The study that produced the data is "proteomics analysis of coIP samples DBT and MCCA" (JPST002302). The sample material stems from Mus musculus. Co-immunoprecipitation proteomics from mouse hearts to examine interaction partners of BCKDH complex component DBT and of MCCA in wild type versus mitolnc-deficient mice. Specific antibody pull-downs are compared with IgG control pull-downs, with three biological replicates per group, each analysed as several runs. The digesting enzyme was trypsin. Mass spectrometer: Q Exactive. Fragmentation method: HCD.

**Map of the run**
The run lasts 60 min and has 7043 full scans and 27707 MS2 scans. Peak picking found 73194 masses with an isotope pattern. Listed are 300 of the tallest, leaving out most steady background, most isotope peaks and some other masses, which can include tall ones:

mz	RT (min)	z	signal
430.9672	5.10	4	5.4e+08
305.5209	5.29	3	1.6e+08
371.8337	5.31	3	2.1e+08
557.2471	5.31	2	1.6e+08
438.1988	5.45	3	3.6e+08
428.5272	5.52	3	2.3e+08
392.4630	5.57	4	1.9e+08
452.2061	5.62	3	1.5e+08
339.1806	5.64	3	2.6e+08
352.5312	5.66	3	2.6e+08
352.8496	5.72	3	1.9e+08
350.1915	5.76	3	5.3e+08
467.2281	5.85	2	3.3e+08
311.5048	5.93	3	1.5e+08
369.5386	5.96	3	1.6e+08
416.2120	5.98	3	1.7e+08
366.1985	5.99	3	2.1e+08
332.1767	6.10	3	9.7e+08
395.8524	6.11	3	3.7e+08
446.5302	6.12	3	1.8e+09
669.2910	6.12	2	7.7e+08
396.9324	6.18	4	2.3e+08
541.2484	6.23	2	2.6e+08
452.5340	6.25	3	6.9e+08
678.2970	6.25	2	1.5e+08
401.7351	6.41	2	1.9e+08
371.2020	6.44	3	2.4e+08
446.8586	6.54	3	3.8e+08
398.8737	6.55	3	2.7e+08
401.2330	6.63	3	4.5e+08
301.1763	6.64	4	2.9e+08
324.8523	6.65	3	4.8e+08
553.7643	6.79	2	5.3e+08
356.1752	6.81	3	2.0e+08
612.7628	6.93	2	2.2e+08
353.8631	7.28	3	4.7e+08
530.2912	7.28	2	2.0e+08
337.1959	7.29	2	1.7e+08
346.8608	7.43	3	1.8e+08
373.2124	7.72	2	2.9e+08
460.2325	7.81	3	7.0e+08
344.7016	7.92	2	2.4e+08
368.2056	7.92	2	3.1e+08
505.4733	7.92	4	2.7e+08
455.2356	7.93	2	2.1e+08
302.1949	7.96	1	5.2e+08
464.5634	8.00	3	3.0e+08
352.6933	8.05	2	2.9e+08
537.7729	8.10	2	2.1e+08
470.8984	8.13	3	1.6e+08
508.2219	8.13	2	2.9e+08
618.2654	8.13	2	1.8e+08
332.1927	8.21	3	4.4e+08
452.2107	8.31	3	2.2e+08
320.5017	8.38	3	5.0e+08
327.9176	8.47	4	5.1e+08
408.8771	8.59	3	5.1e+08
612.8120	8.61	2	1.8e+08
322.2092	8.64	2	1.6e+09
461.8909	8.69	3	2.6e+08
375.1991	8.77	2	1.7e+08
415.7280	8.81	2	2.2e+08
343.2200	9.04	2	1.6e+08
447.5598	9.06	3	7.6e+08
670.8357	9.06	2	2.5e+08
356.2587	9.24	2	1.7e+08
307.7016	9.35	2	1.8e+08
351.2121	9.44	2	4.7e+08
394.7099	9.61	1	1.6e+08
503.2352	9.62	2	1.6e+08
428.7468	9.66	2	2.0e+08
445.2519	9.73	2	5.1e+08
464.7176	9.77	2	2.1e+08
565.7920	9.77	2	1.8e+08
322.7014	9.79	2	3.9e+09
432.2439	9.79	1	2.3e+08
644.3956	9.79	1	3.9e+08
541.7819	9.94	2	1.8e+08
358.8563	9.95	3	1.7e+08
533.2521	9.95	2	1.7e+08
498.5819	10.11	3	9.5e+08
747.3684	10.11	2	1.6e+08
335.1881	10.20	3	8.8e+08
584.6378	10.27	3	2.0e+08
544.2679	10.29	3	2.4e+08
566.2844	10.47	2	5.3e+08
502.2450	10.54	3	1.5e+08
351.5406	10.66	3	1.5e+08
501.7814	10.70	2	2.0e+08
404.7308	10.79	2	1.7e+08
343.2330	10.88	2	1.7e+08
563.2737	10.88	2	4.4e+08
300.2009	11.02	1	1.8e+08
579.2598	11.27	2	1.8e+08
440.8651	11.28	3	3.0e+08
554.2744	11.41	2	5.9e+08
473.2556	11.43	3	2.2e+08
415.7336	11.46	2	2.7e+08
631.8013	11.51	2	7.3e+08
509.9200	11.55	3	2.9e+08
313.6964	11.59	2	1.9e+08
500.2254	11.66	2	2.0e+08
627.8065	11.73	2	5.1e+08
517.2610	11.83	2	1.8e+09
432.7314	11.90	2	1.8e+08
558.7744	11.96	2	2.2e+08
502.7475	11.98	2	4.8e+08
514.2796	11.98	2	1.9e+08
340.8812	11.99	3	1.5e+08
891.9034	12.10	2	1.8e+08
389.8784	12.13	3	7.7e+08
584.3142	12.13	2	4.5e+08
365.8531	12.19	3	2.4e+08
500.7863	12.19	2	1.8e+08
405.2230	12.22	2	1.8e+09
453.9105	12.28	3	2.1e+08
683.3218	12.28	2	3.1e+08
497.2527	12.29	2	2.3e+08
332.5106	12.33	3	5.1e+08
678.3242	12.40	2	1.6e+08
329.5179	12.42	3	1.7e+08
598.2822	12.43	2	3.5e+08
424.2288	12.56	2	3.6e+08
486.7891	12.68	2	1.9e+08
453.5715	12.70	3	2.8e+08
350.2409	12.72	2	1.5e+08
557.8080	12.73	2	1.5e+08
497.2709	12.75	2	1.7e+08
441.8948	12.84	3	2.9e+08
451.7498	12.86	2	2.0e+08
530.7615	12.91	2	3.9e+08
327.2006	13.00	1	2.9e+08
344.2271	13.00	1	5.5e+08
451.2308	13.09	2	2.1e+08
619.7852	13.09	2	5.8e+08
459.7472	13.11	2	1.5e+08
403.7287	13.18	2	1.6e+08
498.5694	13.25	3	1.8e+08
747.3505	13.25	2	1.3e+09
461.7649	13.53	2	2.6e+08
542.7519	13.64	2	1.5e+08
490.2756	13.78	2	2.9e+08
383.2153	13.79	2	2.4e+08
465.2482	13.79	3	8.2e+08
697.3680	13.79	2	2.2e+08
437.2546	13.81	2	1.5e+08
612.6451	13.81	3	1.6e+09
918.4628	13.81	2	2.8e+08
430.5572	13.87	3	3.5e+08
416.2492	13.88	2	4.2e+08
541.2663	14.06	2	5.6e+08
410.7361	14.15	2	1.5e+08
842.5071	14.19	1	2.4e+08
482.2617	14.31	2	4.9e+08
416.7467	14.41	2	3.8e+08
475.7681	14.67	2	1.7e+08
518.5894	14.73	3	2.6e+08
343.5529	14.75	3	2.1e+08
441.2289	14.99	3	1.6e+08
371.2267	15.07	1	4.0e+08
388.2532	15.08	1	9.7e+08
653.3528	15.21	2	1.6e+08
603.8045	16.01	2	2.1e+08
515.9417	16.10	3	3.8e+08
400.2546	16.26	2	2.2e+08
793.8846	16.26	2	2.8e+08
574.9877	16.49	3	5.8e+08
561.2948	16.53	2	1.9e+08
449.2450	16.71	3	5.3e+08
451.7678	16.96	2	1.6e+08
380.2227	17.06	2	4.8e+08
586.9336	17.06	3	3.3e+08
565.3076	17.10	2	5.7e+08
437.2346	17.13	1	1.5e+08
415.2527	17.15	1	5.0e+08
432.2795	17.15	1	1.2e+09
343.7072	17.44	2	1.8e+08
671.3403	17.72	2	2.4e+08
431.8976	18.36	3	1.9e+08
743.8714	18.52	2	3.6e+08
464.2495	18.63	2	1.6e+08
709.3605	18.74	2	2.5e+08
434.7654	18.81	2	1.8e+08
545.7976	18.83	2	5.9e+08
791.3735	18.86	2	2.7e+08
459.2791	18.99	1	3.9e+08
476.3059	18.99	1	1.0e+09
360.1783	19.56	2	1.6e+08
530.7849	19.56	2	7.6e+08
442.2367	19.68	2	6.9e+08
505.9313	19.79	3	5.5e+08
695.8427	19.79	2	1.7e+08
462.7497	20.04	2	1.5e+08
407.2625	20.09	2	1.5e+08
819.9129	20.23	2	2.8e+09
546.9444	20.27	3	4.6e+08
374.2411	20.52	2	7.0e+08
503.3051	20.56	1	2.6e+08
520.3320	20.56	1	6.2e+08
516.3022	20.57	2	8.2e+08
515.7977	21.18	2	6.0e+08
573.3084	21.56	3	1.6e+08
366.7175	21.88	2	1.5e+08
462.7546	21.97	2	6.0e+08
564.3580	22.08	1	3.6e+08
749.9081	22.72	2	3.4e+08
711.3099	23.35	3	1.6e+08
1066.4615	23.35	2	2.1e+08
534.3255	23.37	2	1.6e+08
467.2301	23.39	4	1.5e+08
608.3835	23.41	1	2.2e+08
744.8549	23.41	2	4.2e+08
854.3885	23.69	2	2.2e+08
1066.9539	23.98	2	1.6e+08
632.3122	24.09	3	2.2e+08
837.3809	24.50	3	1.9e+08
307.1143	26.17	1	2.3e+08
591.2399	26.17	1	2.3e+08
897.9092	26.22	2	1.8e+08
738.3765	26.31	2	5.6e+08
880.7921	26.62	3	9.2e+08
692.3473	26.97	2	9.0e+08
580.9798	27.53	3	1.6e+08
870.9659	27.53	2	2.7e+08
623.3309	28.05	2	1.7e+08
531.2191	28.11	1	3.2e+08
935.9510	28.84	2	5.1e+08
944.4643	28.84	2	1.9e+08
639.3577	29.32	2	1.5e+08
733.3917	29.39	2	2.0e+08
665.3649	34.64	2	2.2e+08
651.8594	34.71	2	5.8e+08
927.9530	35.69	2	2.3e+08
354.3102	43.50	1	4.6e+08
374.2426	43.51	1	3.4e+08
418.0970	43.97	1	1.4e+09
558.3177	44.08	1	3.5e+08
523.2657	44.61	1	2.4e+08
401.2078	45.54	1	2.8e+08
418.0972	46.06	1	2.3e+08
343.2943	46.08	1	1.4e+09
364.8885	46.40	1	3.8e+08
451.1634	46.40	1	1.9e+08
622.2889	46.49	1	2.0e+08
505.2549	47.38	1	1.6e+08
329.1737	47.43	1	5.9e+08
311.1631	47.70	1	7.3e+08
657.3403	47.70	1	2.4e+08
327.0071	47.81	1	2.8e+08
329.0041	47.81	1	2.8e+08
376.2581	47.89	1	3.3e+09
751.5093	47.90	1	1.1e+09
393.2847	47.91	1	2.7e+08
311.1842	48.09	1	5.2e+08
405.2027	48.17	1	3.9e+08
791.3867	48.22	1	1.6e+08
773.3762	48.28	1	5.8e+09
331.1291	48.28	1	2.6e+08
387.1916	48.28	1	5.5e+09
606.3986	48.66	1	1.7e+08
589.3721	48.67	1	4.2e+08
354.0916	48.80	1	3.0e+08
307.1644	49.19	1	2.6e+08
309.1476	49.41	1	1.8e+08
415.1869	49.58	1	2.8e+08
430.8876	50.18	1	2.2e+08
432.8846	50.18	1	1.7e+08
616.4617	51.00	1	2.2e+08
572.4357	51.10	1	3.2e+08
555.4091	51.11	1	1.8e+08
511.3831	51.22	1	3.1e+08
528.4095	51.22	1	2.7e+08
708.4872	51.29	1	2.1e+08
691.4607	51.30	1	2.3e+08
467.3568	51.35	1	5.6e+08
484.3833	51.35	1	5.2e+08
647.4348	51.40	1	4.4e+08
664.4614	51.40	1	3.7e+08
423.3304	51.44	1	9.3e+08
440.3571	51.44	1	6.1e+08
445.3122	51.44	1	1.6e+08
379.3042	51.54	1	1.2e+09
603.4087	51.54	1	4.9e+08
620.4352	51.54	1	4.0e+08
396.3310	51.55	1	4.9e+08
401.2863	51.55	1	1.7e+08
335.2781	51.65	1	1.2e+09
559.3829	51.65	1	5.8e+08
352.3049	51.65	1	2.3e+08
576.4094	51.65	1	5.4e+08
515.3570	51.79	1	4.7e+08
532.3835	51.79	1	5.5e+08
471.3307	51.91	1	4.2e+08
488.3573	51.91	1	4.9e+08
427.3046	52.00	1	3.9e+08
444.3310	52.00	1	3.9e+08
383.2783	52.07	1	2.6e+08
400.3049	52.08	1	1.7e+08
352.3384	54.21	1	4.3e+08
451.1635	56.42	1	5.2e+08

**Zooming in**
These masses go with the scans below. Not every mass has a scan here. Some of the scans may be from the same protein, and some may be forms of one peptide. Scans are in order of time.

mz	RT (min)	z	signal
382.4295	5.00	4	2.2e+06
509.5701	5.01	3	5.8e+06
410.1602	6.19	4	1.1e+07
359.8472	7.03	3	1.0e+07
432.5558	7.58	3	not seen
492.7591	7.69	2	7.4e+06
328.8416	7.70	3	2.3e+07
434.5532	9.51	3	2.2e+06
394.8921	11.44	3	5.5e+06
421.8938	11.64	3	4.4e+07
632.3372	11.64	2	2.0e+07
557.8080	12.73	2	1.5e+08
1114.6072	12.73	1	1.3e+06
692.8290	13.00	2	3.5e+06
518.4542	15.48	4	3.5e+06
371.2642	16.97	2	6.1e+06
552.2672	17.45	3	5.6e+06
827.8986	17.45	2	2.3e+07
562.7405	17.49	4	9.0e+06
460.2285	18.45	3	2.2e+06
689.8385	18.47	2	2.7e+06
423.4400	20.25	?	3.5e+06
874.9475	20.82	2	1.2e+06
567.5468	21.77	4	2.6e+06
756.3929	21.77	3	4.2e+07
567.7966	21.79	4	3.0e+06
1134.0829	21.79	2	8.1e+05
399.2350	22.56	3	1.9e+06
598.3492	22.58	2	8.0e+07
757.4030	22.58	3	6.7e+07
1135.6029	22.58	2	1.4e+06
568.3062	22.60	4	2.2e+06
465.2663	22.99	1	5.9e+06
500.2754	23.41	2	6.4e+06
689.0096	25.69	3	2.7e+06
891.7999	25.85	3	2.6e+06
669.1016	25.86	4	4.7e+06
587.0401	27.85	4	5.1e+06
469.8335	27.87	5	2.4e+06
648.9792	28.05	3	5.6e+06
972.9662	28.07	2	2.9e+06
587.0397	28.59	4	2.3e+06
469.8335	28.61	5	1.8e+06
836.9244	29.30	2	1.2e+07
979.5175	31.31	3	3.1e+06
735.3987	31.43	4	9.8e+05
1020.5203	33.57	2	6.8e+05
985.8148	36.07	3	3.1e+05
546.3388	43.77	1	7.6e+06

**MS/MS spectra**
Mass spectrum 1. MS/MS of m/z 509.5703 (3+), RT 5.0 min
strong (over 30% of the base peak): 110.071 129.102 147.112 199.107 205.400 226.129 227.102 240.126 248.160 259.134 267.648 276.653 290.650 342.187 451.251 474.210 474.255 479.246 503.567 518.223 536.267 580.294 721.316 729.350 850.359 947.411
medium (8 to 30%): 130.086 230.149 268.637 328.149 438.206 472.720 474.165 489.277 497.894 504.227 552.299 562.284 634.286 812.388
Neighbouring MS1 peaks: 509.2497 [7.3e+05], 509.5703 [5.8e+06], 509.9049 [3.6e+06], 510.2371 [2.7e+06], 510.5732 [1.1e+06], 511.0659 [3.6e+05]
Candidate: RANHTPESC[+57.0215]PETK
Confidence: 99%
Annotated peaks: 110.071 (imm(H)), 129.102 (y1-H2O), 130.086 (y1-NH3), 147.112 (y1), 199.107 (internal TP), 227.102 (internal PE), 230.149 (y2-H2O), 240.126 (b4^2), 248.160 (y2), 290.650 (b5^2), 328.149 (internal TPE), 342.187 (b3), 438.206 (b8-H2O^2), 451.251 (a4), 474.165 (internal PESC[+57.0215]), 474.210 (y8^2), 474.255 (y4), 479.246 (b4), 503.567 (parent-H2O^3), 518.223 (b9-H2O^2), 552.299 (a5), 562.284 (b5-H2O), 580.294 (b5), 634.286 (y5), 721.316 (y6), 850.359 (y7), 947.411 (y8)

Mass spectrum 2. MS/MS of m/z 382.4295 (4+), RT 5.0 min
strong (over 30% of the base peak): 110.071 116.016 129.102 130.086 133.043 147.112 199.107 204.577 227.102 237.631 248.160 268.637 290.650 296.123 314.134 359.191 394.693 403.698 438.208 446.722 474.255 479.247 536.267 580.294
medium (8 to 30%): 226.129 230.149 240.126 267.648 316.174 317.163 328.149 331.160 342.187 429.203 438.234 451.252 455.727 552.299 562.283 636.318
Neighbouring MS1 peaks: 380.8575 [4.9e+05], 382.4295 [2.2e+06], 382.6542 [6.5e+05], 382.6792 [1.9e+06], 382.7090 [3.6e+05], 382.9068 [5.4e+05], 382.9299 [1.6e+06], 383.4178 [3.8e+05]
The same neutral mass as scan 1, at another charge and at about the same time. Shared peaks include scan 1's b3, b4, b4^2, b5, b5^2, y1, y2 and y4.
Candidate: RANHTPESC[+57.0215]PETK
Confidence: 99%
Annotated peaks: 110.071 (imm(H)), 129.102 (y1-H2O), 130.086 (y1-NH3), 133.043 (imm(C(cam))), 147.112 (y1), 199.107 (internal TP), 227.102 (internal PE), 230.149 (y2-H2O), 237.631 (y4^2), 240.126 (b4^2), 248.160 (y2), 290.650 (b5^2), 296.123 (internal PES-H2O), 314.134 (internal PES), 328.149 (internal TPE), 342.187 (b3), 359.191 (y3-H2O), 394.693 (b7-H2O^2), 403.698 (b7^2), 438.208 (b8-H2O^2), 451.252 (a4), 474.255 (y4), 479.247 (b4), 552.299 (a5), 562.283 (b5-H2O), 580.294 (b5)

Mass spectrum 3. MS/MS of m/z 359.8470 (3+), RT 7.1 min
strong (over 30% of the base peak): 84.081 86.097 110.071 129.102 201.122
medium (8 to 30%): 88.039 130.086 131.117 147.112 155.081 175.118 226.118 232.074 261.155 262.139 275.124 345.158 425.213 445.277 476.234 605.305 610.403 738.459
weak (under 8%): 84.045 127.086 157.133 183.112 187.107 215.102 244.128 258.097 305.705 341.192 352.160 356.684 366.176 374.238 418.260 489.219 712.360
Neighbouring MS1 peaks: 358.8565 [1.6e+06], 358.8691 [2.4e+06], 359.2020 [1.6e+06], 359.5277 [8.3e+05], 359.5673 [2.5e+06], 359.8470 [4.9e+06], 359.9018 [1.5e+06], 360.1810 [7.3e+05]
Candidate: DLHHVDVDK
Confidence: 99%
Annotated peaks: 84.081 (imm(K-NH3)), 86.097 (imm(L/I)), 88.039 (a1), 110.071 (imm(H)), 129.102 (y1-H2O), 130.086 (y1-NH3), 147.112 (y1), 187.107 (internal VD-CO), 201.122 (a2), 215.102 (internal VD), 244.128 (y2-H2O), 262.139 (y2), 275.124 (internal HH), 352.160 (internal HVD), 356.684 (y6^2), 366.176 (b3), 425.213 (y7^2), 476.234 (y4), 489.219 (internal HHVD), 712.360 (y6)

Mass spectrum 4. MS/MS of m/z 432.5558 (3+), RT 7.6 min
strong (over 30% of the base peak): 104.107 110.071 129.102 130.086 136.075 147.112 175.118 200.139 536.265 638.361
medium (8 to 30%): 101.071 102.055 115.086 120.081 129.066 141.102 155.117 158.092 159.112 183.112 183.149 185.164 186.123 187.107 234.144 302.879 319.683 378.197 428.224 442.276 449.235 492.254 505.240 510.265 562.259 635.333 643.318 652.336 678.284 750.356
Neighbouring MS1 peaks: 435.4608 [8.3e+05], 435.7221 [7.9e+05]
Candidate: KGTW[+31.9898]GVVSAGSSK
Confidence: 85%
Annotated peaks: 129.102 (y1-H2O), 130.086 (y1-NH3), 147.112 (y1), 186.123 (b2), 234.144 (y2), 378.197 (y4), 449.235 (y5), 505.240 (b4), 536.265 (y6), 562.259 (b5), 635.333 (y7), 643.318 (b6-H2O)

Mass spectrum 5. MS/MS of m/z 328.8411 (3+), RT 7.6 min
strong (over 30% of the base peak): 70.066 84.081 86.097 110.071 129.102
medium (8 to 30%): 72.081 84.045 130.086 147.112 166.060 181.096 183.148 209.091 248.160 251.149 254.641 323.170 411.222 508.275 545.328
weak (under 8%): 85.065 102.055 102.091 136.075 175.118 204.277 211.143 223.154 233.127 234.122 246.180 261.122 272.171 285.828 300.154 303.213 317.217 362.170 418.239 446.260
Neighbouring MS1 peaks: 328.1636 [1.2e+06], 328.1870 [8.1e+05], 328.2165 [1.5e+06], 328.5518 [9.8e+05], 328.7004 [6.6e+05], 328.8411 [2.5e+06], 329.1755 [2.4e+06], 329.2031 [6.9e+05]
Candidate: EPIHPYTK
Confidence: 99%
Annotated peaks: 70.066 (imm(P)), 84.045 (imm(E-H2O)), 84.081 (imm(K-NH3)), 86.097 (imm(L/I)), 102.055 (a1), 110.071 (imm(H)), 129.102 (y1-H2O), 130.086 (y1-NH3), 136.075 (imm(Y)), 147.112 (y1), 183.148 (internal PI-CO), 209.091 (b2-H2O), 211.143 (internal PI), 223.154 (internal IH-CO), 233.127 (internal PY-CO), 248.160 (y2), 251.149 (internal IH), 254.641 (y4^2), 261.122 (internal PY), 285.828 (y7^3), 323.170 (y5^2), 362.170 (internal PYT), 411.222 (y3), 508.275 (y4)

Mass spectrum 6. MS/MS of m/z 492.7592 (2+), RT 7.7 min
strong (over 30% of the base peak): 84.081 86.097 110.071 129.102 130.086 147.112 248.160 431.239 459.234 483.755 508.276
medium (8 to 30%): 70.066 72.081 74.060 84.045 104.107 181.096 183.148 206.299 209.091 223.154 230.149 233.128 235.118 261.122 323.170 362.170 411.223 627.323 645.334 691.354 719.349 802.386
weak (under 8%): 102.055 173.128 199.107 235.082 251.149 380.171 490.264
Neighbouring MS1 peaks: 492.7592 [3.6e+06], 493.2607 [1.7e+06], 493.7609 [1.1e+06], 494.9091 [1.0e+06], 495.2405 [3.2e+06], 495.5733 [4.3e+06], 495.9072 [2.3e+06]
Same neutral mass as scan 5, in a different charge state and at about the same time. Recurring here: that scan's y1, y2, y3, y4 and y5^2.
Candidate: EPIHPYTK
Confidence: 99%
Annotated peaks: 70.066 (imm(P)), 74.060 (imm(T)), 84.045 (imm(E-H2O)), 84.081 (imm(K-NH3)), 86.097 (imm(L/I)), 102.055 (a1), 110.071 (imm(H)), 129.102 (y1-H2O), 130.086 (y1-NH3), 147.112 (y1), 199.107 (a2), 209.091 (b2-H2O), 223.154 (internal IH-CO), 230.149 (y2-H2O), 233.128 (internal PY-CO), 235.118 (internal HP), 248.160 (y2), 251.149 (internal IH), 261.122 (internal PY), 323.170 (y5^2), 362.170 (internal PYT), 411.223 (y3), 459.234 (b4-H2O), 483.755 (parent-H2O^2), 490.264 (y4-H2O), 508.276 (y4), 627.323 (y5-H2O), 645.334 (y5), 719.349 (b6-H2O)

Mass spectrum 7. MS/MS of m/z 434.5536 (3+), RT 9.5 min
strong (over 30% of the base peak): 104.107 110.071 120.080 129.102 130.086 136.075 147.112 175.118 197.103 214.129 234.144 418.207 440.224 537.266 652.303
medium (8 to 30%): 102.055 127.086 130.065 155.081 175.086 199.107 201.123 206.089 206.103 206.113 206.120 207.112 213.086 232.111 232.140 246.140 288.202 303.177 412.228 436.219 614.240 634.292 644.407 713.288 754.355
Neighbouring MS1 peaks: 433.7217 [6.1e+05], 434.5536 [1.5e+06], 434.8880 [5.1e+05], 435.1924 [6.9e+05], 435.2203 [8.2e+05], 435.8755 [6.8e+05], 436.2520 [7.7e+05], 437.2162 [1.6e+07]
Candidate: GRPEPDITW[+15.9949]SK
Confidence: 90%
Annotated peaks: 102.055 (imm(E)), 129.102 (y1-H2O), 130.086 (y1-NH3), 147.112 (y1), 197.103 (b2-NH3), 214.129 (b2), 234.144 (y2), 412.228 (a4), 418.207 (y3-H2O), 436.219 (y3), 440.224 (b4), 537.266 (y4), 634.292 (b6-H2O), 652.303 (b6)

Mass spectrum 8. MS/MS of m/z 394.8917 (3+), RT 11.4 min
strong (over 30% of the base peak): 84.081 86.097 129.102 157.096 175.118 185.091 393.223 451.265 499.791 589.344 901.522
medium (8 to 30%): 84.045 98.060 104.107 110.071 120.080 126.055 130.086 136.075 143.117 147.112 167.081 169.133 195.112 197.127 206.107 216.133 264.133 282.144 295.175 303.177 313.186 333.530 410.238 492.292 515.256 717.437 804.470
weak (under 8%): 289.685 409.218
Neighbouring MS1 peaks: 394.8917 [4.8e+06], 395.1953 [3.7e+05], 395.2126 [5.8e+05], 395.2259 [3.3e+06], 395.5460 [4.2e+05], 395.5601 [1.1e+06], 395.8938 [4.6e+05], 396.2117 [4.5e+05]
Candidate: PSPPSKPVFAR
Confidence: 99%
Annotated peaks: 84.081 (imm(K-NH3)), 120.080 (imm(F)), 157.096 (a2), 167.081 (b2-H2O), 169.133 (internal PV-CO), 175.118 (y1), 185.091 (b2), 195.112 (internal PP), 197.127 (internal PV), 216.133 (internal SK), 264.133 (b3-H2O), 282.144 (b3), 295.175 (y5^2), 313.186 (internal PSK), 333.530 (y9^3), 393.223 (y3), 410.238 (internal PPSK), 451.265 (y8^2), 492.292 (y4), 499.791 (y9^2), 589.344 (y5), 717.437 (y6), 804.470 (y7), 901.522 (y8)

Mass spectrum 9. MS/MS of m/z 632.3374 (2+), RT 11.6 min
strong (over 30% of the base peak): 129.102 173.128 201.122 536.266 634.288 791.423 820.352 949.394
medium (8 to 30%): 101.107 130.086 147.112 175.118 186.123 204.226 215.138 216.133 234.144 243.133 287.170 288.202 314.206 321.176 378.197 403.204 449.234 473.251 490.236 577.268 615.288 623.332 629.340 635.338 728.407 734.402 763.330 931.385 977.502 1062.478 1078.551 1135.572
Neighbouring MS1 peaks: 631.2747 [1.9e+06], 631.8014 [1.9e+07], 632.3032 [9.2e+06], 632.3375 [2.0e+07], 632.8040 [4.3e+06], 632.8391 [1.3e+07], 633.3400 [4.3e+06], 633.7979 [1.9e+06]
Against scan 4, the neutral mass is about 31.99 Da lighter. Recurring here: that scan's b2, y1, y2, y4, y5, y6 and y7. Shifted by that mass: scan 4's b4 to 473.251.
Candidate: KGTWGVVSAGSSK
Confidence: 99%
Annotated peaks: 101.107 (a1), 129.102 (y1-H2O), 130.086 (y1-NH3), 147.112 (y1), 186.123 (b2), 216.133 (y2-H2O), 234.144 (y2), 287.170 (b3), 321.176 (y3), 378.197 (y4), 449.234 (y5), 473.251 (b4), 536.266 (y6), 623.332 (parent-H2O^2), 629.340 (b6), 635.338 (y7), 728.407 (b7), 734.402 (y8), 791.423 (y9), 977.502 (y10), 1078.551 (y11), 1135.572 (y12)
Probable second peptide in the scan: SLLEGEGSSGGGGR, 2+, precursor 631.80. Ions: 175.118 (y1), 201.122 (b2), 314.206 (b3), 403.204 (y5), 490.236 (y6), 577.268 (y7), 634.288 (y8), 763.330 (y9), 820.352 (y10), 949.394 (y11), 1062.478 (y12)

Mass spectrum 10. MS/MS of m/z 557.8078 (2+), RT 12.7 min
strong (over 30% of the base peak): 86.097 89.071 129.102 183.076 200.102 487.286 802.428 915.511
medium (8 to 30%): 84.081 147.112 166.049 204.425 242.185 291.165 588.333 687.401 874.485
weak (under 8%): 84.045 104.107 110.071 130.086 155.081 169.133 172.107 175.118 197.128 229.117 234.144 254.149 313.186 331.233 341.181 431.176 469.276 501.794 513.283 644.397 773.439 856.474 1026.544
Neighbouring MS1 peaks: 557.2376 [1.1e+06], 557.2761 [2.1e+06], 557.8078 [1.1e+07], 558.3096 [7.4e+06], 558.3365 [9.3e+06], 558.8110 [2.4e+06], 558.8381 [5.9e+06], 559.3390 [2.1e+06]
Candidate: AQIDVTPVGSK
Confidence: 99%
Annotated peaks: 84.045 (imm(Q-NH3)), 84.081 (imm(K-NH3)), 86.097 (imm(L/I)), 129.102 (y1-H2O), 130.086 (y1-NH3), 147.112 (y1), 169.133 (internal PV-CO), 172.107 (a2), 183.076 (b2-NH3), 197.128 (internal PV), 200.102 (b2), 229.117 (internal ID), 234.144 (y2), 254.149 (internal PVG), 291.165 (y3), 313.186 (b3), 341.181 (internal PVGS), 469.276 (y5-H2O), 487.286 (y5), 513.283 (y10-H2O^2), 588.333 (y6), 687.401 (y7), 802.428 (y8), 915.511 (y9), 1026.544 (y10-NH3)
Probable second peptide in the scan: LKTEAEIALK, 2+, precursor 558.34. Ions: 242.185 (b2), 331.233 (y3), 644.397 (y6), 773.439 (y7), 856.474 (b8), 874.485 (y8)

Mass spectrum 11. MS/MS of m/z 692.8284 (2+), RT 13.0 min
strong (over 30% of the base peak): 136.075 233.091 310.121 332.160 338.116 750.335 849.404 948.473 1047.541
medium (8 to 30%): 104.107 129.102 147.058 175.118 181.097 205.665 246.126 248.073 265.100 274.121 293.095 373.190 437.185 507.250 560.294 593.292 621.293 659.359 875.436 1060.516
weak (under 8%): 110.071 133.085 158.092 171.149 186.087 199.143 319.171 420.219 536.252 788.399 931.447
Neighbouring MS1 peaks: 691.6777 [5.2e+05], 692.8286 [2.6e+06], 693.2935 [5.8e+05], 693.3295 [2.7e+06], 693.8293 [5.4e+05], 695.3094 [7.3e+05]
Candidate: YC[+71.0371]VVVENSTGSR
Confidence: 75%
Annotated peaks: 136.075 (imm(Y)), 158.092 (y1-NH3), 171.149 (internal VV-CO), 175.118 (y1), 199.143 (internal VV), 246.126 (internal C[+71.0371]V-CO), 274.121 (internal C[+71.0371]V), 310.121 (a2), 319.171 (y3), 338.116 (b2), 373.190 (internal C[+71.0371]VV), 420.219 (y4), 437.185 (b3), 507.250 (y5), 536.252 (b4), 621.293 (y6), 750.335 (y7), 849.404 (y8), 931.447 (y9-NH3), 948.473 (y9), 1047.541 (y10)

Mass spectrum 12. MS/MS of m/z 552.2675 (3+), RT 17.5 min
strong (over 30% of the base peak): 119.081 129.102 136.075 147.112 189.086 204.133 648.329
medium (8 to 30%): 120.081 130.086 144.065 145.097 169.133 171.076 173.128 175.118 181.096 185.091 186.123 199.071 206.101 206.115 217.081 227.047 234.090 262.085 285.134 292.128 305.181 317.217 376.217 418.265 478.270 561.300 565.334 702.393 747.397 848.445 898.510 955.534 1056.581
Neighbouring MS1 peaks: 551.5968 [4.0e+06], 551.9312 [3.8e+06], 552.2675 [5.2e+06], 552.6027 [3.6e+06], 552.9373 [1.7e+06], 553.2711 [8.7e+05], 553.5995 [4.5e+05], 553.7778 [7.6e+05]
Candidate: DTGEYQLTVSNAAGTK
Confidence: 99%
Annotated peaks: 129.102 (y1-H2O), 130.086 (y1-NH3), 136.075 (imm(Y)), 147.112 (y1), 189.086 (a2), 199.071 (b2-H2O), 217.081 (b2), 305.181 (y3), 376.217 (y4), 561.300 (y6), 648.329 (y7), 747.397 (y8), 848.445 (y9)

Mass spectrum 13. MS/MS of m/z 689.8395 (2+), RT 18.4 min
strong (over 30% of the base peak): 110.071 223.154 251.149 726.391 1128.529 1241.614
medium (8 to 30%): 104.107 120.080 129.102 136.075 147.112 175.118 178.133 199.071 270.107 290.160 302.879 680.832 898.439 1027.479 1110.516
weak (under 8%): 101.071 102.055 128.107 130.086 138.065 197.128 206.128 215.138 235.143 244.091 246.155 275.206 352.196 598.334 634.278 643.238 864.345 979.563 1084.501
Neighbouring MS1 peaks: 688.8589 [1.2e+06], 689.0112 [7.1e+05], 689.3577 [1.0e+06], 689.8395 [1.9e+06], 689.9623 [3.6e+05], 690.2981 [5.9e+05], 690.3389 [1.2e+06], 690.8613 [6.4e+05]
Candidate: HLTEGN[+0.9840]QYLFR
Confidence: 95%
Annotated peaks: 101.071 (imm(Q)), 102.055 (imm(E)), 110.071 (imm(H)), 120.080 (imm(F)), 136.075 (imm(Y)), 175.118 (y1), 197.128 (internal LT-H2O), 215.138 (internal LT), 223.154 (a2), 244.091 (internal N[+0.9840]Q), 251.149 (b2), 352.196 (b3), 598.334 (y4), 680.832 (parent-H2O^2), 726.391 (y5), 898.439 (y7), 1027.479 (y8), 1110.516 (y9-H2O), 1128.529 (y9), 1241.614 (y10)

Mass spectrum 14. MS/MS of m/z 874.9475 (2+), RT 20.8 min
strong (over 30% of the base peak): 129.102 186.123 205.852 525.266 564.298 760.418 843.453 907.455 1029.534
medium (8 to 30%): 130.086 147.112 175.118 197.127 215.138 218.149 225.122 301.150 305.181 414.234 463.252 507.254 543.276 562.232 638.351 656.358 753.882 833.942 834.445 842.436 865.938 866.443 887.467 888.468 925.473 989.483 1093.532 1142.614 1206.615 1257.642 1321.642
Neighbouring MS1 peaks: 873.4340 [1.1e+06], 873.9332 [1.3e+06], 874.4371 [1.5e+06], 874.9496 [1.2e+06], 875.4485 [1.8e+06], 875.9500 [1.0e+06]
Candidate: ELGKDIWM[+15.9949]PVTSASAK
Confidence: 99%
Annotated peaks: 129.102 (y1-H2O), 130.086 (y1-NH3), 147.112 (y1), 186.123 (internal GK), 197.127 (internal PV), 215.138 (a2), 218.149 (y2), 225.122 (b2-H2O), 301.150 (internal GKD), 305.181 (y3), 414.234 (internal LGKD), 463.252 (y5), 525.266 (b5-H2O), 543.276 (b5), 562.232 (internal DIWM[+15.9949]), 564.298 (y6), 638.351 (b6-H2O), 656.358 (b6), 753.882 (y14^2), 760.418 (y8), 842.436 (b7), 843.453 (y9-CH4SO), 865.938 (parent-H2O^2), 866.443 (parent-H2O^2+i), 907.455 (y9), 925.473 (b8-CH4SO), 989.483 (b8), 1029.534 (y10-CH4SO), 1093.532 (y10), 1142.614 (y11-CH4SO), 1206.615 (y11), 1257.642 (y12-CH4SO), 1321.642 (y12)

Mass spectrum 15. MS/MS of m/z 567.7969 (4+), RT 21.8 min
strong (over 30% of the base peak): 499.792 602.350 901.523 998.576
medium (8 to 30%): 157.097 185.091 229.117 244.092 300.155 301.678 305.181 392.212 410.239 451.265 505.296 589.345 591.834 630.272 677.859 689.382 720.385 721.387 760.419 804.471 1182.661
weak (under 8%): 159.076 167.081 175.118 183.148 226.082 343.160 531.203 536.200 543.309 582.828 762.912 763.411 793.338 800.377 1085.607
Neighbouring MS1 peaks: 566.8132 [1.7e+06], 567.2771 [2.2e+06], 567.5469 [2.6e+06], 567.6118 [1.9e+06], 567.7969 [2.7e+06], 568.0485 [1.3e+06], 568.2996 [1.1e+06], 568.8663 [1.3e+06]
Candidate: VSAENEIGIGDPSPPSKPVFAR at M+1
Confidence: 99%
Annotated peaks: 157.097 (internal PS-CO), 159.076 (internal SA), 167.081 (internal PS-H2O), 175.118 (y1), 185.091 (internal PS), 226.082 (internal EN-H2O), 244.092 (internal EN), 300.155 (internal EIG), 343.160 (internal GIGD), 410.239 (internal PPSK), 451.265 (y8^2), 499.792 (y9^2), 543.309 (y10^2), 582.828 (y11-H2O^2), 589.345 (y5), 591.834 (y11^2), 630.272 (b6), 677.859 (y13^2), 762.912 (y15^2), 763.411 (y15^2+i), 800.377 (b8), 804.471 (y7), 901.523 (y8), 998.576 (y9), 1085.607 (y10), 1182.661 (y11)

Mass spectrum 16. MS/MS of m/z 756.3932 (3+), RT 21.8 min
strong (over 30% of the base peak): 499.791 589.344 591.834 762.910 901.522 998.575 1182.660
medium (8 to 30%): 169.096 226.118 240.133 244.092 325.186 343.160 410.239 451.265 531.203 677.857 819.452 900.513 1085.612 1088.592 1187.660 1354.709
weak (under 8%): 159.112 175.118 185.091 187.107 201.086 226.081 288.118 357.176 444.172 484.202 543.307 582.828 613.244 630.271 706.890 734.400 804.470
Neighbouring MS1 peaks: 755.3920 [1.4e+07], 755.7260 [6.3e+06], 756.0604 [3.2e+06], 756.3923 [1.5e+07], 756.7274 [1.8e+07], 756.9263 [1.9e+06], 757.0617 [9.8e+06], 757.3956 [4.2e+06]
Against scan 8, this peptide measures about 1084.50 Da heavier. Recurring here: scan 8's y1, y5, y7, y8, y8^2 and y9^2.
Candidate: VSAENEIGIGDPSPPSKPVFAR
Confidence: 99%
Annotated peaks: 159.112 (a2), 169.096 (b2-H2O), 175.118 (y1), 185.091 (internal PS), 187.107 (b2), 201.086 (internal AE), 226.081 (internal EN-H2O), 240.133 (b3-H2O), 244.092 (internal EN), 288.118 (internal SAE), 343.160 (internal GIGD), 357.176 (internal NEI), 410.239 (internal PPSK), 444.172 (internal AENE), 451.265 (y8^2), 484.202 (b5-NH3), 499.791 (y9^2), 543.307 (y10^2), 582.828 (y11-H2O^2), 589.344 (y5), 591.834 (y11^2), 613.244 (b6-NH3), 630.271 (b6), 677.857 (y13^2), 734.400 (y14^2), 762.910 (y15^2), 804.470 (y7), 819.452 (y16^2), 901.522 (y8), 998.575 (y9), 1085.612 (y10), 1182.660 (y11), 1354.709 (y13)

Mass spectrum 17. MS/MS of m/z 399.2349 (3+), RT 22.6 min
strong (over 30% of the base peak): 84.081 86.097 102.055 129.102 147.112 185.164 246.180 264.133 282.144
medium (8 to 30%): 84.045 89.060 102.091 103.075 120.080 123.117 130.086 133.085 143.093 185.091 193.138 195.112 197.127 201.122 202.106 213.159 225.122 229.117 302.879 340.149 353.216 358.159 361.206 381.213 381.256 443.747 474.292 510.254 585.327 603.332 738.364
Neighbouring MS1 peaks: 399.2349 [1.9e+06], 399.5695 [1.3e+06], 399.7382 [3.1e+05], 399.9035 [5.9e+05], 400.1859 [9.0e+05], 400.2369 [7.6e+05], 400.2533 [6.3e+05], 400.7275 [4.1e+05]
Candidate: LVPPSVELDVK
Confidence: 99%
Annotated peaks: 84.045 (imm(E-H2O)), 84.081 (imm(K-NH3)), 86.097 (imm(L/I)), 102.055 (imm(E)), 129.102 (y1-H2O), 130.086 (y1-NH3), 147.112 (y1), 185.091 (internal PS), 185.164 (a2), 195.112 (internal PP), 197.127 (internal VP), 201.122 (internal VE-CO), 213.159 (b2), 229.117 (internal VE), 246.180 (y2), 264.133 (internal PPS-H2O), 282.144 (internal PPS), 340.149 (internal ELD-H2O), 358.159 (internal ELD), 361.206 (y3), 381.213 (internal VPPS), 443.747 (y8^2), 474.292 (y4), 510.254 (internal PPSVE), 585.327 (y5-H2O), 603.332 (y5)

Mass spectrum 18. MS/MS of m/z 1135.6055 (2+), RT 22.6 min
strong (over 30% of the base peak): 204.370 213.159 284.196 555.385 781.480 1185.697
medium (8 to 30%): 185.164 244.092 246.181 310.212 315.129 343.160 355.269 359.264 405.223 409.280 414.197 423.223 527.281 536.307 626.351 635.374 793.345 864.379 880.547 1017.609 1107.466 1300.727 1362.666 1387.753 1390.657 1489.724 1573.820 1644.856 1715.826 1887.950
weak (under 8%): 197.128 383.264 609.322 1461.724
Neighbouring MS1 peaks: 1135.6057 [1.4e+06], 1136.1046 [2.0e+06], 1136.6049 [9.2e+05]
Candidate: VLAVNEAGESDPAHVPEPVLVK
Confidence: 99%
Annotated peaks: 185.164 (a2), 197.128 (internal VP), 213.159 (b2), 244.092 (internal NE), 246.181 (y2), 284.196 (b3), 310.212 (internal PVL), 315.129 (internal NEA), 343.160 (internal VNE), 355.269 (a4), 359.264 (y3), 383.264 (b4), 405.223 (internal PAHV), 409.280 (internal PVLV), 414.197 (internal AVNE), 423.223 (internal VPEP), 536.307 (internal PEPVL), 555.385 (y5), 609.322 (b6-NH3), 626.351 (b6), 635.374 (internal PEPVLV), 781.480 (y7), 880.547 (y8), 1017.609 (y9), 1185.697 (y11), 1300.727 (y12), 1362.666 (a14), 1387.753 (y13), 1390.657 (b14), 1461.724 (a15), 1489.724 (b15), 1573.820 (y15), 1644.856 (y16), 1715.826 (b17), 1887.950 (y18)

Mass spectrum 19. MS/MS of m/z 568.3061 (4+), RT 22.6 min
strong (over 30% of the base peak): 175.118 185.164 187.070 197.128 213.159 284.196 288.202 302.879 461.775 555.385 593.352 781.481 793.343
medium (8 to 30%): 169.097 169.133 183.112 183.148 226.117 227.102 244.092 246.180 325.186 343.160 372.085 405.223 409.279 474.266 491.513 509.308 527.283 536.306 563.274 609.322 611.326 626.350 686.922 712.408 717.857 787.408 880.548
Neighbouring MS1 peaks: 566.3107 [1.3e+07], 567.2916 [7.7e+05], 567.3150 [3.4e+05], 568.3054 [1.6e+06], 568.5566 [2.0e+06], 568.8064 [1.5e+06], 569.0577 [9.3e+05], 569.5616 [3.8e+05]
Same neutral mass as scan 18, at another charge and at about the same time. Recurring here: scan 18's b2, b3, b6, y2, y5, y7 and y8.
Candidate: VLAVNEAGESDPAHVPEPVLVK
Confidence: 90%
Annotated peaks: 185.164 (a2), 213.159 (b2), 246.180 (y2), 284.196 (b3), 343.160 (internal VNE), 405.223 (internal PAHV), 409.279 (internal PVLV), 509.308 (y9^2), 536.306 (internal PEPVL), 555.385 (y5), 593.352 (y11^2), 609.322 (b6-NH3), 626.350 (b6), 781.481 (y7), 787.408 (y15^2), 880.548 (y8)

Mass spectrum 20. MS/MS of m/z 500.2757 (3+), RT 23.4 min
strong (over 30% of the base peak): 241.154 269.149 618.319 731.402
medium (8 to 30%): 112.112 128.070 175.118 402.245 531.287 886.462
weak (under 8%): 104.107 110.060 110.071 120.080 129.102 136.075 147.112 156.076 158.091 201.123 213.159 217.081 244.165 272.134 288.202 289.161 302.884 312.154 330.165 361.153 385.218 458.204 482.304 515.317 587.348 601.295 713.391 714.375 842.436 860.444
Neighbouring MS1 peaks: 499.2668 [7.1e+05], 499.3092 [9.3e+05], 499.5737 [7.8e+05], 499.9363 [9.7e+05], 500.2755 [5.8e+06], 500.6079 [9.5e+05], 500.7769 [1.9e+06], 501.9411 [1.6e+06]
Candidate: M[+15.9949]GVGPPLDSIPTVAK at M+1
Confidence: 40%
Annotated peaks: 129.102 (y1-H2O), 147.112 (y1), 201.123 (y2-NH3), 361.153 (b4), 458.204 (b5), 515.317 (y5)

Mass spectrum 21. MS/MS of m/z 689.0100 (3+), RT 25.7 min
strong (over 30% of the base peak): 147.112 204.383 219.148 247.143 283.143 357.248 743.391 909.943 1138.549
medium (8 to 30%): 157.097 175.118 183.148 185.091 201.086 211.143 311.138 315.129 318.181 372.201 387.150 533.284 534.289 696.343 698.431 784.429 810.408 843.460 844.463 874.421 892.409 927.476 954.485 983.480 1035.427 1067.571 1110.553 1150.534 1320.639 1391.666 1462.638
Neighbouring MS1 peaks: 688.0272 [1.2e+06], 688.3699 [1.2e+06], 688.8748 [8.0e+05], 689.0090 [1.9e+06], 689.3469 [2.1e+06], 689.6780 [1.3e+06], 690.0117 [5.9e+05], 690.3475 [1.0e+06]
Candidate: none found

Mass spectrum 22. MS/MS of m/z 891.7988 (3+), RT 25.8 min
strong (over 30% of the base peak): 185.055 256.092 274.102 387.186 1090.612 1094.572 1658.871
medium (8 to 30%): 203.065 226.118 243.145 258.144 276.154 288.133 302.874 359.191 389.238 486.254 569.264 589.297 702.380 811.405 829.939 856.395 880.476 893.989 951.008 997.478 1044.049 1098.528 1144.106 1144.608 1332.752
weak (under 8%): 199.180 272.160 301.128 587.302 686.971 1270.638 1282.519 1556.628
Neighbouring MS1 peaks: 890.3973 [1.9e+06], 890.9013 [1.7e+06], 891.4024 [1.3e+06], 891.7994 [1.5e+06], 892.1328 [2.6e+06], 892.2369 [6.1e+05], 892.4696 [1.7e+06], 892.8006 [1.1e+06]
Candidate: DSALVTWNKPNDGGKPITNYILEK
Confidence: 99%
Annotated peaks: 185.055 (b2-H2O), 203.065 (b2), 243.145 (internal NK), 256.092 (b3-H2O), 258.144 (y2-H2O), 272.160 (internal SAL), 274.102 (b3), 276.154 (y2), 288.133 (internal TW), 301.128 (internal WN), 359.191 (a4), 387.186 (b4), 389.238 (y3), 486.254 (b5), 569.264 (internal PNDGGK), 587.302 (b6), 589.297 (internal PITNY), 702.380 (internal PITNYI), 829.939 (y15^2), 880.476 (y7), 893.989 (y16^2), 951.008 (y17^2), 1044.049 (y18^2), 1090.612 (y9), 1094.572 (y19^2), 1144.106 (y20^2), 1144.608 (y20^2+i), 1332.752 (y12), 1658.871 (y15)

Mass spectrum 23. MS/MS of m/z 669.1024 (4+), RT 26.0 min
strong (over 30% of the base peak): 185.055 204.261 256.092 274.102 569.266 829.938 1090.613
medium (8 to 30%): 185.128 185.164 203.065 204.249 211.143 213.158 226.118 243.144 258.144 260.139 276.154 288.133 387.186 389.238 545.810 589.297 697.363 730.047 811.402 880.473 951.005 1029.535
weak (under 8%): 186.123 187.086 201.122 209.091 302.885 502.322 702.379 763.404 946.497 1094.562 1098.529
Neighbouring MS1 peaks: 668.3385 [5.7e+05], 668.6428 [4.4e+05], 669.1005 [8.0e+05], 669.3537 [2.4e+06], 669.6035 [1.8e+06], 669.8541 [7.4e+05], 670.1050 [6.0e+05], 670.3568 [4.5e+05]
The same neutral mass as scan 22, at another charge and at about the same time. Recurring here: that scan's b4, y2, y3, y7, y9, y15^2, y17^2 and y19^2.
Candidate: DSALVTWNKPNDGGKPITNYILEK
Confidence: 90%
Annotated peaks: 185.055 (b2-H2O), 185.128 (internal AL), 185.164 (internal LV-CO), 186.123 (internal GK), 201.122 (internal VT), 203.065 (b2), 211.143 (internal PI), 213.158 (internal LV), 243.144 (internal NK), 256.092 (b3-H2O), 258.144 (y2-H2O), 260.139 (internal TW-CO), 274.102 (b3), 276.154 (y2), 288.133 (internal TW), 387.186 (b4), 389.238 (y3), 502.322 (y4), 545.810 (y9^2), 569.266 (internal PNDGGK), 589.297 (internal PITNY), 702.379 (internal PITNYI), 730.047 (y19^3), 829.938 (y15^2), 880.473 (y7), 951.005 (y17^2), 1090.613 (y9), 1094.562 (y19^2)

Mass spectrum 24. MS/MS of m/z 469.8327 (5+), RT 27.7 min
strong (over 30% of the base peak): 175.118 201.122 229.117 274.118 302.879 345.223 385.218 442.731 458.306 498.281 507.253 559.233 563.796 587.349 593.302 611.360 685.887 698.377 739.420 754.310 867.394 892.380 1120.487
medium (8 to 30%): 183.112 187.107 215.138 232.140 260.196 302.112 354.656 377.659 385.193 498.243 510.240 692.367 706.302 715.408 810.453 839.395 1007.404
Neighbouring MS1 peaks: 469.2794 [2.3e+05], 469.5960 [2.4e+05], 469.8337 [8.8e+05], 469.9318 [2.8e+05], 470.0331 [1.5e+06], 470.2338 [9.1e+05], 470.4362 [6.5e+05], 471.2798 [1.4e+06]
Candidate: IDWFKDEADVLEDDRTHIK
Confidence: 90%
Annotated peaks: 201.122 (a2), 229.117 (b2), 260.196 (y2), 385.218 (y6^2), 442.731 (y7^2), 498.243 (y8-H2O^2), 507.253 (y8^2), 510.240 (internal DRTH), 563.796 (y9^2), 1120.487 (b9)
Probable second peptide in the scan: EGHVGLVQELLGR, 3+, precursor 469.60. Ions: 175.118 (y1), 232.140 (y2), 345.223 (y3), 458.306 (y4), 587.349 (y5), 593.302 (b6), 692.367 (b7), 715.408 (y6)

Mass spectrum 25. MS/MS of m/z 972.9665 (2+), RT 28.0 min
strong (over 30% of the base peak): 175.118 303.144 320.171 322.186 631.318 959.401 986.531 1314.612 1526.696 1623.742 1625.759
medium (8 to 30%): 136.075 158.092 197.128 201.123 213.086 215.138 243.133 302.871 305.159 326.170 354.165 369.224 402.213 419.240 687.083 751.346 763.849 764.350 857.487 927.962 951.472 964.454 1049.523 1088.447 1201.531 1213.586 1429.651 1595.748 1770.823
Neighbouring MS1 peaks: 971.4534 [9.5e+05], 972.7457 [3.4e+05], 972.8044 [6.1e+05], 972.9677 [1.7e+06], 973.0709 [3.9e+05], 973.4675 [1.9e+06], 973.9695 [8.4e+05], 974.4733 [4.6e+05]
Candidate: YRVPDLLEGC[+57.0215]QYEFR
Confidence: 99%
Annotated peaks: 136.075 (imm(Y)), 158.092 (y1-NH3), 175.118 (y1), 197.128 (internal VP), 213.086 (internal PD), 215.138 (internal LE-CO), 243.133 (internal LE), 303.144 (b2-NH3), 305.159 (y2-NH3), 320.171 (b2), 322.186 (y2), 326.170 (internal PDL), 402.213 (b3-NH3), 419.240 (b3), 631.318 (b5), 763.849 (y12^2), 764.350 (y12^2+i), 857.487 (b7), 959.401 (y7), 964.454 (parent-NH3^2), 986.531 (b8), 1088.447 (y8), 1201.531 (y9), 1314.612 (y10), 1429.651 (y11), 1526.696 (y12), 1595.748 (a13), 1623.742 (b13), 1625.759 (y13), 1770.823 (b14)

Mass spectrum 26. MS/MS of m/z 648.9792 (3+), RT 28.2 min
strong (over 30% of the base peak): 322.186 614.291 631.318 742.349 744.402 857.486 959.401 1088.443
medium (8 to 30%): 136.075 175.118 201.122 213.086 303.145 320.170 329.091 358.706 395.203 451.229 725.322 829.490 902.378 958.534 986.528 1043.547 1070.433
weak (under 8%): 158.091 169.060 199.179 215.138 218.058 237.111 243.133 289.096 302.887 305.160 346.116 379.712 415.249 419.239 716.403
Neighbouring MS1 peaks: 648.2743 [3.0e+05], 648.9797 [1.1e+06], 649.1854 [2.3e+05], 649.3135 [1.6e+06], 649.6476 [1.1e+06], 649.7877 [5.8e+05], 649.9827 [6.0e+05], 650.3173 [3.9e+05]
Same neutral mass as scan 25, at another charge and at about the same time. Shared peaks include that scan's b3, b5, b7, b8, y1, y2, y7 and y8.
Candidate: YRVPDLLEGC[+57.0215]QYEFR
Confidence: 99%
Annotated peaks: 136.075 (imm(Y)), 158.091 (y1-NH3), 175.118 (y1), 213.086 (internal PD), 215.138 (internal LE-CO), 218.058 (internal GC[+57.0215]), 243.133 (internal LE), 289.096 (internal C[+57.0215]Q), 303.145 (b2-NH3), 305.160 (y2-NH3), 320.170 (b2), 322.186 (y2), 346.116 (internal GC[+57.0215]Q), 419.239 (b3), 451.229 (y3), 614.291 (y4), 631.318 (b5), 716.403 (a6), 725.322 (y5-NH3), 742.349 (y5), 744.402 (b6), 829.490 (a7), 857.486 (b7), 902.378 (y6), 958.534 (a8), 959.401 (y7), 986.528 (b8), 1043.547 (b9), 1070.433 (y8-H2O), 1088.443 (y8)

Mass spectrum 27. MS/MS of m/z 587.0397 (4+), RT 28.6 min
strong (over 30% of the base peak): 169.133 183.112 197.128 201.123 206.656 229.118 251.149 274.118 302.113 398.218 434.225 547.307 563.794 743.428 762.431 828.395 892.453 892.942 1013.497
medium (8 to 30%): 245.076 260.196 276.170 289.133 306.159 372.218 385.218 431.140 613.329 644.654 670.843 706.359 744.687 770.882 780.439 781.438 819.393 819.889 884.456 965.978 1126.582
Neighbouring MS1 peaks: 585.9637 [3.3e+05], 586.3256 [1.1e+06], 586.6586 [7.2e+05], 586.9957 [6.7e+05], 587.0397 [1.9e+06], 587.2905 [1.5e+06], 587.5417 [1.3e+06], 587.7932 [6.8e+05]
The same neutral mass as scan 24, at another charge. The peaks in common include that scan's b2, y2, y6^2 and y9^2.
Candidate: IDWFKDEADVLEDDRTHIK
Confidence: 99%
Annotated peaks: 201.123 (a2), 229.118 (b2), 245.076 (internal DE), 260.196 (y2), 274.118 (internal DW-CO), 276.170 (internal FK), 302.113 (internal DW), 385.218 (y6^2), 431.140 (internal DEAD), 563.794 (y9^2), 613.329 (y10^2), 670.843 (y11^2), 706.359 (y12^2), 744.687 (y18^3), 770.882 (y13^2), 819.393 (y14-H2O^2), 819.889 (y14-NH3^2), 828.395 (y14^2), 884.456 (y7), 965.978 (y16^2), 1013.497 (y8), 1126.582 (y9)
Probable second peptide in the scan: IHFPLATYAPVISAEK, 3+, precursor 586.33. Ions: 251.149 (b2), 398.218 (b3), 434.225 (y4), 547.307 (y5), 743.428 (y7), 780.439 (b7)

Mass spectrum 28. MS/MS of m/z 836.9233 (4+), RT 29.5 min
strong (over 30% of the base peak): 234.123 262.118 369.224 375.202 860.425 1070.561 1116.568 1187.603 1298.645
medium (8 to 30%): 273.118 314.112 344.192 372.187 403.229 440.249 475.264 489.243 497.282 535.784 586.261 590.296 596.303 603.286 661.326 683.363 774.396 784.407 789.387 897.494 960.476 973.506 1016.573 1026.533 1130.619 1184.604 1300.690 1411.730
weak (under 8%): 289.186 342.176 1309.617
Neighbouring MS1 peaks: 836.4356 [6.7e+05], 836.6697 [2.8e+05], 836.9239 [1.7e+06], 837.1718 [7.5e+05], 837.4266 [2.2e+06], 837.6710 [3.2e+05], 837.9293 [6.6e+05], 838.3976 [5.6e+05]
Candidate: DPIAKPSPPINPEAIDTTC[+57.0215]NSVELTWQPPR at M+1
Confidence: 85%
Annotated peaks: 369.224 (y3), 440.249 (y7-H2O^2), 497.282 (y4), 683.363 (y5), 784.407 (y6), 897.494 (y7), 1016.573 (b10), 1026.533 (y8), 1130.619 (b11), 1309.617 (y23-NH3^2)

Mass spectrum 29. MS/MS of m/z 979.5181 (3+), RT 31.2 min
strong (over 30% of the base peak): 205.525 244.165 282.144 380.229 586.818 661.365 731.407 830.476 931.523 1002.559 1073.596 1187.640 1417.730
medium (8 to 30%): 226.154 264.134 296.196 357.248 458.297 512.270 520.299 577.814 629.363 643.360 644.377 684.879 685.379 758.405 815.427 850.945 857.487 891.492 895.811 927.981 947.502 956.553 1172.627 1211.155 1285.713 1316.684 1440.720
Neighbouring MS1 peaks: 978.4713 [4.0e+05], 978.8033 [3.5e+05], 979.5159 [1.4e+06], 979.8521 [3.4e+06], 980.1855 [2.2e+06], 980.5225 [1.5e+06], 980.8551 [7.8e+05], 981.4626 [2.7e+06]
Candidate: FSPPSPPGKPVVTDITENAATVSWTLPK
Confidence: 90%
Annotated peaks: 226.154 (y2-H2O), 244.165 (y2), 264.134 (internal SPP-H2O), 282.144 (internal SPP), 296.196 (internal PVV), 357.248 (y3), 380.229 (internal PPGK), 458.297 (y4), 512.270 (internal PVVTD), 644.377 (y5), 731.407 (y6), 830.476 (y7), 931.523 (y8), 1002.559 (y9), 1073.596 (y10), 1187.640 (y11), 1211.155 (y23^2), 1316.684 (y12), 1417.730 (y13)

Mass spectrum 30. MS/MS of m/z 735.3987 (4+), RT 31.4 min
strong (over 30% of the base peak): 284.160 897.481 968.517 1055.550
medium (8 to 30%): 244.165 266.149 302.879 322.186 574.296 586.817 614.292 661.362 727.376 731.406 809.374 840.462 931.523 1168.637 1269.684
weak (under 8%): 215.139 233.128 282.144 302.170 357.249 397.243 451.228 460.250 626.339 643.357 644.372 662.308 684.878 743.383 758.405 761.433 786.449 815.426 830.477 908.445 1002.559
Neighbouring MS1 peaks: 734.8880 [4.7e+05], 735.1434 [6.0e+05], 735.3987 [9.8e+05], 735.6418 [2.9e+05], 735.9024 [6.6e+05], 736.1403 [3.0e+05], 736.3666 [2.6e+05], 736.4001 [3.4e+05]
Candidate: FSPPSPPGKPVVTDITENAATVSWTLPK at M+2
Confidence: 85%
Other candidates: FSPPSPPGKPVVTDITEN[+0.9840]AATVSWTLPK at M+1, 5%
Annotated peaks for the leading candidate: 244.165 (y2), 357.249 (y3), 644.372 (y5), 731.406 (y6), 830.477 (y7), 931.523 (y8), 1002.559 (y9)

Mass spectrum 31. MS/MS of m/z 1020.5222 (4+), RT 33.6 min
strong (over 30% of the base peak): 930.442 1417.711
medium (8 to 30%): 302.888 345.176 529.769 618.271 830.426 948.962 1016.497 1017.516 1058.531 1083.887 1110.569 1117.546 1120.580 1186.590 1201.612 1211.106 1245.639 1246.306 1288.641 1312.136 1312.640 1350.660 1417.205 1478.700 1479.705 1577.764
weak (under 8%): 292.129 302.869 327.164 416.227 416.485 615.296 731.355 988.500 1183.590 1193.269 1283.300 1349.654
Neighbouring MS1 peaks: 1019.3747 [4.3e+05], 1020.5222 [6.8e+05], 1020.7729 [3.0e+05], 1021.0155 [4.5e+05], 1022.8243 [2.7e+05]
Candidate: SKESADLVWTKPLSDGGSPILGYVVEYQKPGTAQWDR at M+1
Confidence: 99%
Annotated peaks: 292.129 (internal YQ), 327.164 (b3-H2O), 345.176 (b3), 416.227 (internal WTK), 529.769 (y9^2), 618.271 (b6), 731.355 (b7), 830.426 (b8), 930.442 (y8), 948.962 (y16^2), 988.500 (a9), 1016.497 (b9), 1058.531 (y9), 1110.569 (y19^2), 1117.546 (b10), 1186.590 (y10), 1201.612 (b23^2), 1211.106 (y22^2), 1245.639 (b11), 1312.136 (y24^2), 1312.640 (y24^2+i), 1349.654 (y11), 1350.660 (y11+i), 1417.205 (y26^2), 1417.711 (y26^2+i), 1478.700 (y12), 1479.705 (y12+i), 1577.764 (y13)

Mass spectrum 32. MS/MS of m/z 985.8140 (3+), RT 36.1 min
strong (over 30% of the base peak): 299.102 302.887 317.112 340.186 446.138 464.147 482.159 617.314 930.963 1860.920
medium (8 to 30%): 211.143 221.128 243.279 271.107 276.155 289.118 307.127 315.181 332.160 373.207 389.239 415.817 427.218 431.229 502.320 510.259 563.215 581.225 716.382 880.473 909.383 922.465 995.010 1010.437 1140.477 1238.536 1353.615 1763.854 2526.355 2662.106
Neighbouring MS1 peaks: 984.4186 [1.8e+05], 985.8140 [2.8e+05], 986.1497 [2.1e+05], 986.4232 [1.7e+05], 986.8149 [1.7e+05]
Candidate: [+42.0106]-EYM[+15.9949]VISWKPPLDDGGSEITNYIIEK
Confidence: 30%
Annotated peaks: 211.143 (internal PL), 276.155 (y2), 307.127 (a2), 315.181 (internal WK), 317.112 (b2-H2O), 389.239 (y3), 464.147 (b3-H2O), 482.159 (b3), 502.320 (y4), 563.215 (b4-H2O), 581.225 (b4), 880.473 (y7), 930.963 (y17^2), 995.010 (y18^2), 1763.854 (y16), 1860.920 (y17)

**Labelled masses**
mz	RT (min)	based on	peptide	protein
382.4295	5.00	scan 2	RANHTPESC[+57.0215]PETK	Ttn
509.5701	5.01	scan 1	RANHTPESC[+57.0215]PETK	Ttn
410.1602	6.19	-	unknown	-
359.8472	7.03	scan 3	DLHHVDVDK	Ttn
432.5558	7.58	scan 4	KGTW[+31.9898]GVVSAGSSK	Ttn
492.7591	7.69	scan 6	EPIHPYTK	Ttn
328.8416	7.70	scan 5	EPIHPYTK	Ttn
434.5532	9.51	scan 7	GRPEPDITW[+15.9949]SK	Ttn
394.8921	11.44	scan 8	PSPPSKPVFAR	Ttn
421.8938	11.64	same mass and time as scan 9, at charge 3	KGTWGVVSAGSSK	Ttn
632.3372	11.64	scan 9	KGTWGVVSAGSSK	Ttn
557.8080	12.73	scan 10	AQIDVTPVGSK	Ttn
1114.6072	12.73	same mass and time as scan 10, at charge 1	AQIDVTPVGSK	Ttn
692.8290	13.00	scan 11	YC[+71.0371]VVVENSTGSR (uncertain)	Ttn, if the peptide is right
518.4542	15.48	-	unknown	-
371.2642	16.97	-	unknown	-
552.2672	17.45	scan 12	DTGEYQLTVSNAAGTK	Ttn
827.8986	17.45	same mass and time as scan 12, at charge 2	DTGEYQLTVSNAAGTK	Ttn
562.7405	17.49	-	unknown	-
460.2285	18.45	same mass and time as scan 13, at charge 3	HLTEGN[+0.9840]QYLFR	Ttn
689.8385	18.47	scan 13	HLTEGN[+0.9840]QYLFR	Ttn
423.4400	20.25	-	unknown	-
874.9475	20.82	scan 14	ELGKDIWM[+15.9949]PVTSASAK	Ttn
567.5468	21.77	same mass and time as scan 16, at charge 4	VSAENEIGIGDPSPPSKPVFAR	Ttn
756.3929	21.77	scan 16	VSAENEIGIGDPSPPSKPVFAR	Ttn
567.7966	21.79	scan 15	VSAENEIGIGDPSPPSKPVFAR at M+1	Ttn
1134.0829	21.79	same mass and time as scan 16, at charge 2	VSAENEIGIGDPSPPSKPVFAR	Ttn
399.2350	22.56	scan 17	LVPPSVELDVK	Ttn
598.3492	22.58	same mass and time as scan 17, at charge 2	LVPPSVELDVK	Ttn
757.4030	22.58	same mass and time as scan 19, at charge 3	VLAVNEAGESDPAHVPEPVLVK	Ttn
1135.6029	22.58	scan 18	VLAVNEAGESDPAHVPEPVLVK	Ttn
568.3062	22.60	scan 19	VLAVNEAGESDPAHVPEPVLVK	Ttn
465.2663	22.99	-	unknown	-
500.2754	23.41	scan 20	M[+15.9949]GVGPPLDSIPTVAK at M+1 (only a guess)	Ttn, if the peptide is right
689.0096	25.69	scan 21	unknown	-
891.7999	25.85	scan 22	DSALVTWNKPNDGGKPITNYILEK	Ttn
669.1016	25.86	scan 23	DSALVTWNKPNDGGKPITNYILEK	Ttn
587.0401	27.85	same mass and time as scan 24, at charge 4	IDWFKDEADVLEDDRTHIK	Ttn
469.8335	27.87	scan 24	IDWFKDEADVLEDDRTHIK	Ttn
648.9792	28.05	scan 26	YRVPDLLEGC[+57.0215]QYEFR	Ttn
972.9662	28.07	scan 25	YRVPDLLEGC[+57.0215]QYEFR	Ttn
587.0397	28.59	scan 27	IDWFKDEADVLEDDRTHIK	Ttn
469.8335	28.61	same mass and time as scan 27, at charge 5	IDWFKDEADVLEDDRTHIK	Ttn
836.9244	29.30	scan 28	DPIAKPSPPINPEAIDTTC[+57.0215]NSVELTWQPPR at M+1	Ttn
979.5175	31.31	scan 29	FSPPSPPGKPVVTDITENAATVSWTLPK	Ttn
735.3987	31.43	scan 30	FSPPSPPGKPVVTDITENAATVSWTLPK at M+2	Ttn
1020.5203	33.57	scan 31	SKESADLVWTKPLSDGGSPILGYVVEYQKPGTAQWDR at M+1	Ttn
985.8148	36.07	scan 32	[+42.0106]-EYM[+15.9949]VISWKPPLDDGGSEITNYIIEK (only a guess)	Ttn, if the peptide is right
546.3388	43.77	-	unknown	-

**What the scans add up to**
- Scans 1, 2, 3, 4, 5, 6, 7, 8, 9, 10, 12, 13, 14, 15, 16, 17, 18, 19, 22, 23, 24, 25, 26, 27, 28, 29, 30 and 31: 19 peptides of Titin (Ttn, A2ASS6). These scans cover residues 18639-18657, 18742-18757, 18815-18838, 18852-18926, 18950-18962, 18978-18999, 19052-19062, 19161-19171, 19204-19212, 19294-19304, 19366-19381, 19437-19449, 19490-19517, 19605-19641 and 19723-19733 of its 35213 residues. Scans 11, 20 and 32 may belong here too.